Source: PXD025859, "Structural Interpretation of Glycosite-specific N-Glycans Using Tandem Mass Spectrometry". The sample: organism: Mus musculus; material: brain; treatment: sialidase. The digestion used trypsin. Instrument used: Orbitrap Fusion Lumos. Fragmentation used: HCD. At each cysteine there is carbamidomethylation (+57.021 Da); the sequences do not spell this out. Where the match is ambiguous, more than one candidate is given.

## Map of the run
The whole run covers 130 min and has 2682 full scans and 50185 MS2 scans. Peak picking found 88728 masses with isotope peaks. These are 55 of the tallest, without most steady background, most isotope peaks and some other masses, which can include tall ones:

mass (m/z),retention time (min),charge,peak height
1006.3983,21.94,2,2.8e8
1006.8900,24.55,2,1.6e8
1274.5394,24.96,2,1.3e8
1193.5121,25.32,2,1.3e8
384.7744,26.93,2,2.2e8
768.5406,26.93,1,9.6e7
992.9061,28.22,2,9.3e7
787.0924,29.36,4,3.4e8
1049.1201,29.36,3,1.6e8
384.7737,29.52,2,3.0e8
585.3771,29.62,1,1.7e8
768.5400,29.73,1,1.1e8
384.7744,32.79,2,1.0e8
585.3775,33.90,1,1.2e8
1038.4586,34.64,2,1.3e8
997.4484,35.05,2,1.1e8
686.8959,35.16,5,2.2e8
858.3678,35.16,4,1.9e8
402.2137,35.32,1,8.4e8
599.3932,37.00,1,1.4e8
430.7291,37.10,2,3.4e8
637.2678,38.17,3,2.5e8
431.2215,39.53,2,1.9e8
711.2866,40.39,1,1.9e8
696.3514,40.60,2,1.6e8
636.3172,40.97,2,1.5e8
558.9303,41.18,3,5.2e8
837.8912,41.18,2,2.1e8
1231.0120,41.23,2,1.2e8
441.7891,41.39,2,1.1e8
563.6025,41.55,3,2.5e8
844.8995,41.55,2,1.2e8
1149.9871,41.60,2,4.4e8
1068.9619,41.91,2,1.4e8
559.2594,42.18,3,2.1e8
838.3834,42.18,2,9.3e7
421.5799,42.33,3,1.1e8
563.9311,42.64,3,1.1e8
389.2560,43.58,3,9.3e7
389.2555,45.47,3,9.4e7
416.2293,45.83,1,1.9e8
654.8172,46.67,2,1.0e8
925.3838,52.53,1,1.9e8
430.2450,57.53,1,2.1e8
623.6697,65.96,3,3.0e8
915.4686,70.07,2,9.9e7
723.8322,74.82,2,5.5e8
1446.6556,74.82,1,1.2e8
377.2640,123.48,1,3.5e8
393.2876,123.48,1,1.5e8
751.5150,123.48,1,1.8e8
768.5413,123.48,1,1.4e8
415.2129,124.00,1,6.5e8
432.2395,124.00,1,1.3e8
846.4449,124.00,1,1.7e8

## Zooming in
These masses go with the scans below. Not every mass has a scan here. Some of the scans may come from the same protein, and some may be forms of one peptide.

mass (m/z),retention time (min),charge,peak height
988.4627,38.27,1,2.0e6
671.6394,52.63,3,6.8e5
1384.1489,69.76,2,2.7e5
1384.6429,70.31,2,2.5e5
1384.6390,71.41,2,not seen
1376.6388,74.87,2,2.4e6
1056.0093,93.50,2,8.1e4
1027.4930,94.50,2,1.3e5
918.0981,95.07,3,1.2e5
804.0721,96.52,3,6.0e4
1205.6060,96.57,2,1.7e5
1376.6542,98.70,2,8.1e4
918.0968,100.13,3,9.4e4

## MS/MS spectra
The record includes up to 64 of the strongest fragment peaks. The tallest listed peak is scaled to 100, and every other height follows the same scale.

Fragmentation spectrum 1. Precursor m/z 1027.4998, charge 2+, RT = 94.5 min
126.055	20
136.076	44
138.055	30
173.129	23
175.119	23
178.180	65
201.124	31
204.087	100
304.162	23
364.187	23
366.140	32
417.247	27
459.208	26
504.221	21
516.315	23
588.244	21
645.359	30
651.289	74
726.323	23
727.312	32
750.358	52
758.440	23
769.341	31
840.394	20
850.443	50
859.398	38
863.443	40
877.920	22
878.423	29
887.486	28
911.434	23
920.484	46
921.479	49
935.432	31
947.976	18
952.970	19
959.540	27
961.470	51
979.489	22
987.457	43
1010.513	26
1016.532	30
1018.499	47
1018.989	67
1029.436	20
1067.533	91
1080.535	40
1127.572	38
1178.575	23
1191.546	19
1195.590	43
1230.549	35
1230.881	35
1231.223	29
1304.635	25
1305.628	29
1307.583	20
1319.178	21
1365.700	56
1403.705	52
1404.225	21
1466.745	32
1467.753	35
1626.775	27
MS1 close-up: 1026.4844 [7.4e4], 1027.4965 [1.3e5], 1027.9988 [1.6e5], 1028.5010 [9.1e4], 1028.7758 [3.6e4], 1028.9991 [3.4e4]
Best hit: LADQCTGLQGFLVFHSFGG - 99%
From: Tubulin alpha-1A chain (Tuba1a, P68369) (or a close relative)
Labelled peaks: 1067.533 y10; 651.289 y6; 1018.989 precursor-NH3(2+); 1365.700 y13; 1403.705 b13; 750.358 y7; 961.470 b17(2+); 987.457 b9; 1195.590 y11; 863.443 y8; 859.398 b8; 1467.753 y14 13C; 1466.745 y14; 935.432 y17(2+); 1305.628 b12 13C; 878.423 y16(2+) 13C; 1626.775 y15; 417.247 int GFLV; 1010.513 y9; 1304.635 b12; 1178.575 y11-NH3; 877.920 y16(2+); 588.244 b5; 504.221 y5; 1191.546 b11

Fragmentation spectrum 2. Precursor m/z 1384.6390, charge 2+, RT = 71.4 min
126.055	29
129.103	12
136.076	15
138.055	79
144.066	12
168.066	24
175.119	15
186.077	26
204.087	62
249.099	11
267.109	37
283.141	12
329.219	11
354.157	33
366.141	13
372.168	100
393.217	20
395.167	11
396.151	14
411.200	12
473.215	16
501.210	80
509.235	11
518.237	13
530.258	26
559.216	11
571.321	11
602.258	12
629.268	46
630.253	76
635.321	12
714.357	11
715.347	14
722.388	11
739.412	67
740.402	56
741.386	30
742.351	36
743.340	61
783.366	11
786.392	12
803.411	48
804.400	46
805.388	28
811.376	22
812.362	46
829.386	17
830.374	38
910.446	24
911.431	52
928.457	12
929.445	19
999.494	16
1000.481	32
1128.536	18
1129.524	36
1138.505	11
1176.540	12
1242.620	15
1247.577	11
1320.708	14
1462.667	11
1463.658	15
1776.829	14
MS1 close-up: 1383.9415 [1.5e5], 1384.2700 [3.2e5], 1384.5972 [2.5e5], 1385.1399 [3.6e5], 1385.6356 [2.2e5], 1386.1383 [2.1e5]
Best hit: AYHEQ[+0.9840]LSVAEITN[+0.9840]ACFEPANQM[+15.9949]VK - 75%; alternatively AYHEQ[+0.9840]LSVAEITNACFEPANQ[+0.9840]M[+15.9949]VK - 15%
Positional isomers that this scan does not fully resolve.
From: Tubulin alpha-1A chain (Tuba1a, P68369) (or a close relative)
Labelled peaks, taking the likeliest candidate: 372.168 b3; 501.210 b4; 630.253 b5; 739.412 y7-CH4SO; 743.340 b6; 911.431 b8-H2O; 803.411 y7; 812.362 b7-H2O; 830.374 b7; 267.109 int HE; 1129.524 b10; 354.157 b3-H2O; 1000.481 b9; 811.376 y14-H2O(2+); 393.217 y3; 929.445 b8; 473.215 a4; 1242.620 b11; 1463.658 y13-CH4SO 13C; 136.076 imm. Y; 396.151 int HEQ[+0.9840]; 715.347 a6; 129.103 y1-H2O; 411.200 int PANQ; 786.392 y7-NH3; 635.321 y5; 283.141 int PAN; 602.258 a5; 1462.667 y13-CH4SO; 559.216 int YHEQ[+0.9840]; 571.321 y5-CH4SO; 249.099 int HE-H2O; 329.219 y3-CH4SO; 509.235 int HEQ[+0.9840]L

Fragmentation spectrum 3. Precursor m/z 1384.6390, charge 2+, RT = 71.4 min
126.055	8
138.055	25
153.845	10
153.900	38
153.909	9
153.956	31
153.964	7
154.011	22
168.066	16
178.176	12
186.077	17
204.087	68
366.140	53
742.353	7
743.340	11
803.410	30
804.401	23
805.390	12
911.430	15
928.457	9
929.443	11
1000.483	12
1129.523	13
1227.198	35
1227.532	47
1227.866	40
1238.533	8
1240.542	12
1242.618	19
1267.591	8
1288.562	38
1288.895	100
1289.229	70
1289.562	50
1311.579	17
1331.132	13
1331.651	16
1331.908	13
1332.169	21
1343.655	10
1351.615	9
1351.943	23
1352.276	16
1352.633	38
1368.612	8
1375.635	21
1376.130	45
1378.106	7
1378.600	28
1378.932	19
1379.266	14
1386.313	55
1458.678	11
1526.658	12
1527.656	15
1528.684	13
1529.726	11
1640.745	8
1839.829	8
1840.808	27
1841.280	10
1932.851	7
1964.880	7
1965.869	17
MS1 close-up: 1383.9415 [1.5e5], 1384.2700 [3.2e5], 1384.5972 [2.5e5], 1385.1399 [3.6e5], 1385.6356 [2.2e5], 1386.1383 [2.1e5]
Best hit: AYHEQ[+0.9840]LSVAEITNACFEPANQ[+0.9840]M[+15.9949]VK - 60%; alternatively AYHEQ[+0.9840]LSVAEITNACFEPAN[+0.9840]QM[+15.9949]VK - 15%; alternatively AYHEQ[+0.9840]LSVAEITN[+0.9840]ACFEPANQM[+15.9949]VK - 10%
Positional isomers that this scan does not fully resolve.
From: Tubulin alpha-1A chain (Tuba1a, P68369) (or a close relative)
Labelled peaks, taking the likeliest candidate: 1376.130 precursor-NH3(2+); 1352.633 precursor-CH4SO(2+); 804.401 y7; 1375.635 precursor-H2O(2+); 1242.618 b11; 1311.579 y11; 1527.656 y13 13C; 911.430 b8-H2O; 1129.523 b10; 1240.542 y10; 1526.658 y13; 1000.483 b9; 929.443 b8; 743.340 b6; 1343.655 b12; 1839.829 y16; 1267.591 y22(2+); 1964.880 b17

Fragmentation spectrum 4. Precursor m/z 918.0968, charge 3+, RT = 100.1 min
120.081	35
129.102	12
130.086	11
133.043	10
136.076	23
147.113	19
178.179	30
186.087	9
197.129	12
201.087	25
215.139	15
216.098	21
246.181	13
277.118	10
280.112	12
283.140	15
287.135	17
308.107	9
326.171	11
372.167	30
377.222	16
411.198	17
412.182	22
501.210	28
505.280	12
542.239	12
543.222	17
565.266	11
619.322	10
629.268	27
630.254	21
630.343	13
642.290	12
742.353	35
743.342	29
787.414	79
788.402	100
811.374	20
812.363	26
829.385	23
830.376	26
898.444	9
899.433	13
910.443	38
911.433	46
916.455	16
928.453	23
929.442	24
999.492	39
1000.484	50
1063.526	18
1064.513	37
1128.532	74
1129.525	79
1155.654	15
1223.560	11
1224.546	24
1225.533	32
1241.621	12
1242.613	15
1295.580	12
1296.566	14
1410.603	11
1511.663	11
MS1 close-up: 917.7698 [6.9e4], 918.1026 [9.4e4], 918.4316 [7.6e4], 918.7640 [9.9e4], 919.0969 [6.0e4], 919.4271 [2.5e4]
Best hit: unidentified

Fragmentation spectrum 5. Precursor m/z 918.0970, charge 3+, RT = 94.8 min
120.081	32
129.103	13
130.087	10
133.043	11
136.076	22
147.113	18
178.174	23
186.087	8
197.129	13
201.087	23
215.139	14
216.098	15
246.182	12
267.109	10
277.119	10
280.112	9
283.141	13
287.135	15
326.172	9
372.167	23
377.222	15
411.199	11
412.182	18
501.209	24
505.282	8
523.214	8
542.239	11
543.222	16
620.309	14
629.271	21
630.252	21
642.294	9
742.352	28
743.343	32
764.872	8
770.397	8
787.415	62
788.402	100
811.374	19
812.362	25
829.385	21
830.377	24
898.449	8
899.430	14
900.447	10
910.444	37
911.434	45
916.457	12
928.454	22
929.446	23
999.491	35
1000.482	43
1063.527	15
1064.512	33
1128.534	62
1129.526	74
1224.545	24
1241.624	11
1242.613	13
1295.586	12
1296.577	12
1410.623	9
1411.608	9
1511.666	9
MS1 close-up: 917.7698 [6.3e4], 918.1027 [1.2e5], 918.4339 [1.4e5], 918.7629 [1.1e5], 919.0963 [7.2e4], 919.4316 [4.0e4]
Best hit: AYHEQLSVAEITN[+0.9840]ACFEPAN[+0.9840]QMVK - 90%; alternatively AYHEQLSVAEITN[+0.9840]ACFEPANQ[+0.9840]MVK - 10%
Positional isomers that this scan does not fully resolve.
From: Tubulin alpha-1A chain (Tuba1a, P68369) (or a close relative)
Labelled peaks, taking the likeliest candidate: 788.402 y7; 1128.534 b10; 911.434 b8-NH3; 910.444 b8-H2O; 999.491 b9; 1064.512 y9; 120.081 imm. F; 742.352 b6; 812.362 b7-NH3; 1224.545 y10; 501.209 b4; 201.087 int AE; 372.167 b3; 928.454 b8; 136.076 imm. Y; 629.271 b5; 829.385 b7; 811.374 b7-H2O; 412.182 int PAN[+0.9840]Q; 147.113 y1; 543.222 int PAN[+0.9840]QM; 377.222 y3; 620.309 y5; 899.430 y8-H2O; 215.139 int IT; 197.129 int IT-H2O; 129.103 y1-H2O; 246.182 y2; 1295.586 y11; 1241.624 b11; 133.043 imm. C(cam); 130.087 y1-NH3; 277.119 int FE; 267.109 int HE; 642.294 int PAN[+0.9840]QMV; 1511.666 y13; 1410.623 y12; 505.282 y4; 764.872 b14(2+)

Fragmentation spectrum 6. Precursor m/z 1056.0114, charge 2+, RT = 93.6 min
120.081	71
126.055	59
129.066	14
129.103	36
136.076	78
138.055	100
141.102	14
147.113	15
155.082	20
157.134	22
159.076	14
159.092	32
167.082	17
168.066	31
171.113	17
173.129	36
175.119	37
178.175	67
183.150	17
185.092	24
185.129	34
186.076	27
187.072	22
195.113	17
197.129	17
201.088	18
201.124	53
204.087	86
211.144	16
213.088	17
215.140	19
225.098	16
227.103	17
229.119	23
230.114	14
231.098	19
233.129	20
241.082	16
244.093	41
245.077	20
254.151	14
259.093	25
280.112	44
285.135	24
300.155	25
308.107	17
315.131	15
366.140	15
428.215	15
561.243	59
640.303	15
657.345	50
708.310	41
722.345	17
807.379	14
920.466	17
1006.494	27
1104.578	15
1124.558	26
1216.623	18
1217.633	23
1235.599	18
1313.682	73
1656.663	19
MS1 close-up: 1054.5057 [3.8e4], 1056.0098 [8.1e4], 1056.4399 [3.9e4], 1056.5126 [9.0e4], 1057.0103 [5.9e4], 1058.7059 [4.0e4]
Compared with scan 1, the neutral mass is about 57.02 Da heavier. Shifted by that mass: scan 1's y5 to 561.243 (y6 here), y6 to 708.310 (y7 here), y7 to 807.379 (y8 here), y8 to 920.466 (y9 here), y10 to 1124.558 (y11 here).
Best hit: LADQCTGLQGFLVFHSFGGG - 90%
From: Tubulin alpha-1A chain (Tuba1a, P68369) (or a close relative)
Labelled peaks: 120.081 imm. F; 561.243 y6; 708.310 y7; 185.129 b2; 1124.558 y11; 300.155 b3; 157.134 a2; 920.466 y9; 428.215 b4; 807.379 y8

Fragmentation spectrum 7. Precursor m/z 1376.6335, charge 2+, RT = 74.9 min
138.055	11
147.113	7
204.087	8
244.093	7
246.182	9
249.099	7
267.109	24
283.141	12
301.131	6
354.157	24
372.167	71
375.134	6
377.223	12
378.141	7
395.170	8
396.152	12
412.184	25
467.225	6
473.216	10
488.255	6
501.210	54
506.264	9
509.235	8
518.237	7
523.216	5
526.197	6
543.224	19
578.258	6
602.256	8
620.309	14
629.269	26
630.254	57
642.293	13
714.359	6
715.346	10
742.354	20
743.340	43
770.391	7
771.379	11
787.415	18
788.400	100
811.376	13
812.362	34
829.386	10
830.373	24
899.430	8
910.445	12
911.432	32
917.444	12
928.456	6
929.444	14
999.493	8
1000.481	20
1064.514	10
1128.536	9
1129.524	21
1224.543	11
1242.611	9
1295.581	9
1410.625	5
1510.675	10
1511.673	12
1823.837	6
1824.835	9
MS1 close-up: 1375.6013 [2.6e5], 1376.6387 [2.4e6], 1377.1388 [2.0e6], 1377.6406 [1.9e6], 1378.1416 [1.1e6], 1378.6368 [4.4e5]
The same neutral mass as scan 5, at another charge, but 20 min earlier. A modification may sit on another residue here, which would move the fragments between the two sites. Recurring here: scan 5's y1, y2, y3, y5, y7, y9, y10 and y11.
Best hit: AYHEQ[+0.9840]LSVAEITNACFEPANQ[+0.9840]MVK - 60%; alternatively AYHEQLSVAEITNACFEPANQ[+0.9840]MVK isolated at M+1 - 10%; alternatively AYHEQLSVAEITN[+0.9840]ACFEPANQ[+0.9840]MVK - 5%
From: Tubulin alpha-1A chain (Tuba1a, P68369) (or a close relative), if the peptide is right
Labelled peaks, taking the likeliest candidate: 788.400 y7; 372.167 b3; 630.254 b5; 501.210 b4; 743.340 b6; 812.362 b7-H2O; 911.432 b8-H2O; 412.184 int EPAN; 267.109 int HE; 830.373 b7; 354.157 b3-H2O; 1129.524 b10; 1000.481 b9; 543.224 int PANQ[+0.9840]M; 620.309 y5; 929.444 b8; 642.293 int PANQ[+0.9840]MV; 283.141 int PAN; 396.152 int HEQ[+0.9840]; 917.444 y8; 1511.673 y13 13C; 377.223 y3; 771.379 y7-NH3; 1224.543 y10; 715.346 a6; 1510.675 y13; 473.216 a4; 1064.514 y9; 1242.611 b11; 1824.835 y16 13C; 246.182 y2; 1295.581 y11; 506.264 y4; 602.256 a5; 509.235 int HEQ[+0.9840]L; 899.430 y8-H2O; 147.113 y1; 378.141 int HEQ[+0.9840]-H2O; 244.093 int NQ[+0.9840]; 249.099 int HE-H2O; 375.134 int NQ[+0.9840]M; 1823.837 y16; 488.255 y4-H2O; 301.131 int YH

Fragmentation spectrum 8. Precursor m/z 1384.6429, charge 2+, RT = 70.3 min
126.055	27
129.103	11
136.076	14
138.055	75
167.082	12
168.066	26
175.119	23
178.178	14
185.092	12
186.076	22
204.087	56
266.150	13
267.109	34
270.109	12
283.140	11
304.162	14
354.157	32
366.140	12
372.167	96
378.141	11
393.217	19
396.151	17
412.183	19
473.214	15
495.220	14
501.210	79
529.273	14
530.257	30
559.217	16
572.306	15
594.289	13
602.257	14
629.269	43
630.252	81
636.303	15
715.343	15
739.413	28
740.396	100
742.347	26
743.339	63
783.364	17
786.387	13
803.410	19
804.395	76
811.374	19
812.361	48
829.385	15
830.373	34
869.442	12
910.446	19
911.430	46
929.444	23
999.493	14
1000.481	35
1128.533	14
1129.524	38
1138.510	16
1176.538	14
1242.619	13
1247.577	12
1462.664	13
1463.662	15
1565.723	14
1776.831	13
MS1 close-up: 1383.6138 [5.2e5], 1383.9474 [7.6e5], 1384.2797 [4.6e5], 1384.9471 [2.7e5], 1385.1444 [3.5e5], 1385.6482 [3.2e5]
Against scan 5, the neutral mass is about 16.00 Da heavier. The peaks in common include scan 5's b3 and b4. Shifted by that mass: scan 5's y3 to 393.217, y5 to 636.303, y7 to 804.395.
Best hit: AYHEQ[+0.9840]LSVAEITNACFEPANQ[+0.9840]M[+15.9949]VK - 80%; alternatively AYHEQ[+0.9840]LSVAEITNACFEPAN[+0.9840]QM[+15.9949]VK - 10%
Positional isomers that this scan does not fully resolve.
From: Tubulin alpha-1A chain (Tuba1a, P68369) (or a close relative)
Labelled peaks, taking the likeliest candidate: 740.396 y7-CH4SO; 372.167 b3; 630.252 b5; 501.210 b4; 804.395 y7; 743.339 b6; 812.361 b7-H2O; 911.430 b8-H2O; 1129.524 b10; 1000.481 b9; 830.373 b7; 267.109 int HE; 354.157 b3-H2O; 929.444 b8; 393.217 y3; 412.183 int EPAN; 811.374 y14-H2O(2+); 396.151 int HEQ[+0.9840]; 559.217 int YHEQ[+0.9840]; 1463.662 y13-CH4SO 13C; 572.306 y5-CH4SO; 715.343 a6; 473.214 a4; 636.303 y5; 602.257 a5; 1176.538 y10-CH4SO; 136.076 imm. Y; 1242.619 b11; 1462.664 y13-CH4SO; 869.442 y8-CH4SO; 1247.577 y11-CH4SO; 283.140 int PAN; 129.103 y1-H2O; 378.141 int HEQ[+0.9840]-H2O

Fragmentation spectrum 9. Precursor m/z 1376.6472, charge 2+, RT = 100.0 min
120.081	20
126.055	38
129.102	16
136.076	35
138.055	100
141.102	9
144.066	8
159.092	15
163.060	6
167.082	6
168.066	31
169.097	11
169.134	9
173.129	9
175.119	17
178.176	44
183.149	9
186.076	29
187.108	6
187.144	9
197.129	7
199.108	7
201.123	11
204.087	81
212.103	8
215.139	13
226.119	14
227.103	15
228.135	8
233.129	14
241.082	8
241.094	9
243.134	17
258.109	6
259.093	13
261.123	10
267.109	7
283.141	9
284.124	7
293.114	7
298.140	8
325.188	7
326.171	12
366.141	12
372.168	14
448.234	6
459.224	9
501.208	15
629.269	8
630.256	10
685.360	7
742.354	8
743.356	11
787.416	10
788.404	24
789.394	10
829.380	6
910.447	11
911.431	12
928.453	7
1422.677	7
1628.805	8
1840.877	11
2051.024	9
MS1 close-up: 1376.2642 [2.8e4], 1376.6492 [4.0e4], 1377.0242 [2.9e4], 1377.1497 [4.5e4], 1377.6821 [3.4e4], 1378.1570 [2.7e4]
Best hit: AYHEQLSVAEITNACFEPAN[+0.9840]QMVK isolated at M+1 - 45%; alternatively AYHEQLSVAEITN[+0.9840]ACFEPANQMVK isolated at M+1 - 20%; alternatively AYHEQLSVAEITN[+0.9840]ACFEPANQ[+0.9840]MVK - 5%
From: Tubulin alpha-1A chain (Tuba1a, P68369) (or a close relative), if the peptide is right
Labelled peaks, taking the likeliest candidate: 136.076 imm. Y; 788.404 y7; 120.081 imm. F; 129.102 y1-H2O; 501.208 b4; 372.168 b3; 911.431 b8-NH3; 743.356 b6 13C; 910.447 b8-H2O; 629.269 b5; 742.354 b6; 928.453 b8; 829.380 b7

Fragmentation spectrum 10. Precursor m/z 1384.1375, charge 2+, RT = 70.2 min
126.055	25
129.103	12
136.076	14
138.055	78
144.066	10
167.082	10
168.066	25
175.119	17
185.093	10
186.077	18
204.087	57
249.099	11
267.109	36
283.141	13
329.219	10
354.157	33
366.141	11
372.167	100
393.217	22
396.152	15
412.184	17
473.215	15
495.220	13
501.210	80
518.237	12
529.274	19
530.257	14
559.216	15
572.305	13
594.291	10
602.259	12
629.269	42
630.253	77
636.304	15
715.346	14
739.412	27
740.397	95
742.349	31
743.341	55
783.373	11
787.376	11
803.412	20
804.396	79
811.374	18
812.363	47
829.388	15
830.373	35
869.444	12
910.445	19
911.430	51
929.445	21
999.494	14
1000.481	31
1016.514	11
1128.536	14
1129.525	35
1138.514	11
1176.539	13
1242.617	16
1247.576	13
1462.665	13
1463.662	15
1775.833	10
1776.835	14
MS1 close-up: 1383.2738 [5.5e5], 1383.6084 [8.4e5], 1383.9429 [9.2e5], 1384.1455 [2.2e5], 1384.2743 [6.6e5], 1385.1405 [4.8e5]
Relative to scan 5, this peptide measures about 14.99 Da heavier. Recurring here: that scan's b3, b4, b5, b6, b7, b9 and b10.
Best hit: AYHEQLSVAEITNACFEPANQ[+0.9840]M[+15.9949]VK - 75%; alternatively AYHEQLSVAEITNACFEPAN[+0.9840]QM[+15.9949]VK - 10%
Positional isomers that this scan does not fully resolve.
From: Tubulin alpha-1A chain (Tuba1a, P68369) (or a close relative)
Labelled peaks, taking the likeliest candidate: 372.167 b3; 740.397 y7-CH4SO; 501.210 b4; 804.396 y7; 911.430 b8-NH3; 812.363 b7-NH3; 629.269 b5; 354.157 b3-H2O; 742.349 b6; 393.217 y3; 910.445 b8-H2O; 811.374 b7-H2O; 412.184 int EPAN; 829.388 b7; 1463.662 y13-CH4SO 13C; 636.304 y5; 559.216 int PANQ[+0.9840]M[+15.9949]; 473.215 a4; 1776.835 y16-CH4SO 13C; 1128.536 b10; 136.076 imm. Y; 999.494 b9; 1462.665 y13-CH4SO; 1247.576 y11-CH4SO; 1176.539 y10-CH4SO; 283.141 int PAN; 572.305 y5-CH4SO; 129.103 y1-H2O; 869.444 y8-CH4SO; 1016.514 y9-CH4SO; 1775.833 y16-CH4SO; 329.219 y3-CH4SO

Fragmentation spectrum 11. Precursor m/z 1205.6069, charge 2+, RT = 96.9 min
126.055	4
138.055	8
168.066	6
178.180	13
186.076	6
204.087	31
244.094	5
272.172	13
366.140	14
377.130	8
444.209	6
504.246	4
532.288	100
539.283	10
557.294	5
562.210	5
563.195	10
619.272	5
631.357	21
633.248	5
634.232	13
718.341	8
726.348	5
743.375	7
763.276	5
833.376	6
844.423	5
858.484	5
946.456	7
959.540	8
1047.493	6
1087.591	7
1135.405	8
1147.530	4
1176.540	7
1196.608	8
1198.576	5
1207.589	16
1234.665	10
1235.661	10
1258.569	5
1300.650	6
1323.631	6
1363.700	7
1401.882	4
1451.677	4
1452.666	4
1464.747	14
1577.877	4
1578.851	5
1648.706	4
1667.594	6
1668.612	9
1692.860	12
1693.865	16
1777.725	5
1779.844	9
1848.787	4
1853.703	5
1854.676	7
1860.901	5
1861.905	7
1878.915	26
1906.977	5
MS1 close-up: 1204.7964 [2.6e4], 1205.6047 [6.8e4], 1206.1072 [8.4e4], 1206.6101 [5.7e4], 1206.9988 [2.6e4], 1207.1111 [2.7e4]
Best hit: FDGALN[+0.9840]VDLTEFQTNLVPYPR - 99%
From: Tubulin alpha-1A chain (Tuba1a, P68369) (or a close relative)
Labelled peaks: 532.288 y4; 1878.915 b17; 631.357 y5; 1693.865 y14 13C; 1464.747 y12; 272.172 y2; 1692.860 y14; 1235.661 y10 13C; 1234.665 y10; 1779.844 b16; 718.341 b7; 959.540 y8; 1363.700 y11; 1087.591 y9; 1861.905 b17-H2O 13C; 946.456 b9; 1176.540 b11; 1047.493 b10; 833.376 b8; 1860.901 b17-H2O; 858.484 y7; 244.094 int DGA; 619.272 b6; 1451.677 b13; 504.246 b5

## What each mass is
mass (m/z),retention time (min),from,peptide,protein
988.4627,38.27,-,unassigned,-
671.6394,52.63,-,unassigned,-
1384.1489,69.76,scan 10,AYHEQLSVAEITNACFEPANQ[+0.9840]M[+15.9949]VK (site uncertain),Tuba1a (or a close relative)
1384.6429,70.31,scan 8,AYHEQ[+0.9840]LSVAEITNACFEPANQ[+0.9840]M[+15.9949]VK (site uncertain),Tuba1a (or a close relative)
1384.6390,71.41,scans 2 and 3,AYHEQ[+0.9840]LSVAEITN[+0.9840]ACFEPANQM[+15.9949]VK (site uncertain),Tuba1a (or a close relative)
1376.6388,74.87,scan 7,AYHEQ[+0.9840]LSVAEITNACFEPANQ[+0.9840]MVK (uncertain),"Tuba1a (or a close relative), if the peptide is right"
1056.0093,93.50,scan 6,LADQCTGLQGFLVFHSFGGG,Tuba1a (or a close relative)
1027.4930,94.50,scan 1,LADQCTGLQGFLVFHSFGG,Tuba1a (or a close relative)
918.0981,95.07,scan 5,AYHEQLSVAEITN[+0.9840]ACFEPAN[+0.9840]QMVK (site uncertain),Tuba1a (or a close relative)
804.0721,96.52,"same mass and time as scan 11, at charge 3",FDGALN[+0.9840]VDLTEFQTNLVPYPR,Tuba1a (or a close relative)
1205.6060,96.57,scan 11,FDGALN[+0.9840]VDLTEFQTNLVPYPR,Tuba1a (or a close relative)
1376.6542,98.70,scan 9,AYHEQLSVAEITNACFEPAN[+0.9840]QMVK isolated at M+1 (only a guess),"Tuba1a (or a close relative), if the peptide is right"
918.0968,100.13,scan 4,unassigned,-

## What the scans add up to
- Scans 1, 2, 3, 5, 6, 8, 10 and 11: 4 peptides of Tubulin alpha-1A chain (Tuba1a, P68369). These scans cover residues 125-144, 244-264 and 281-304 of its 451 residues. Each could also come from a close relative. Scans 7 and 9 may belong here too.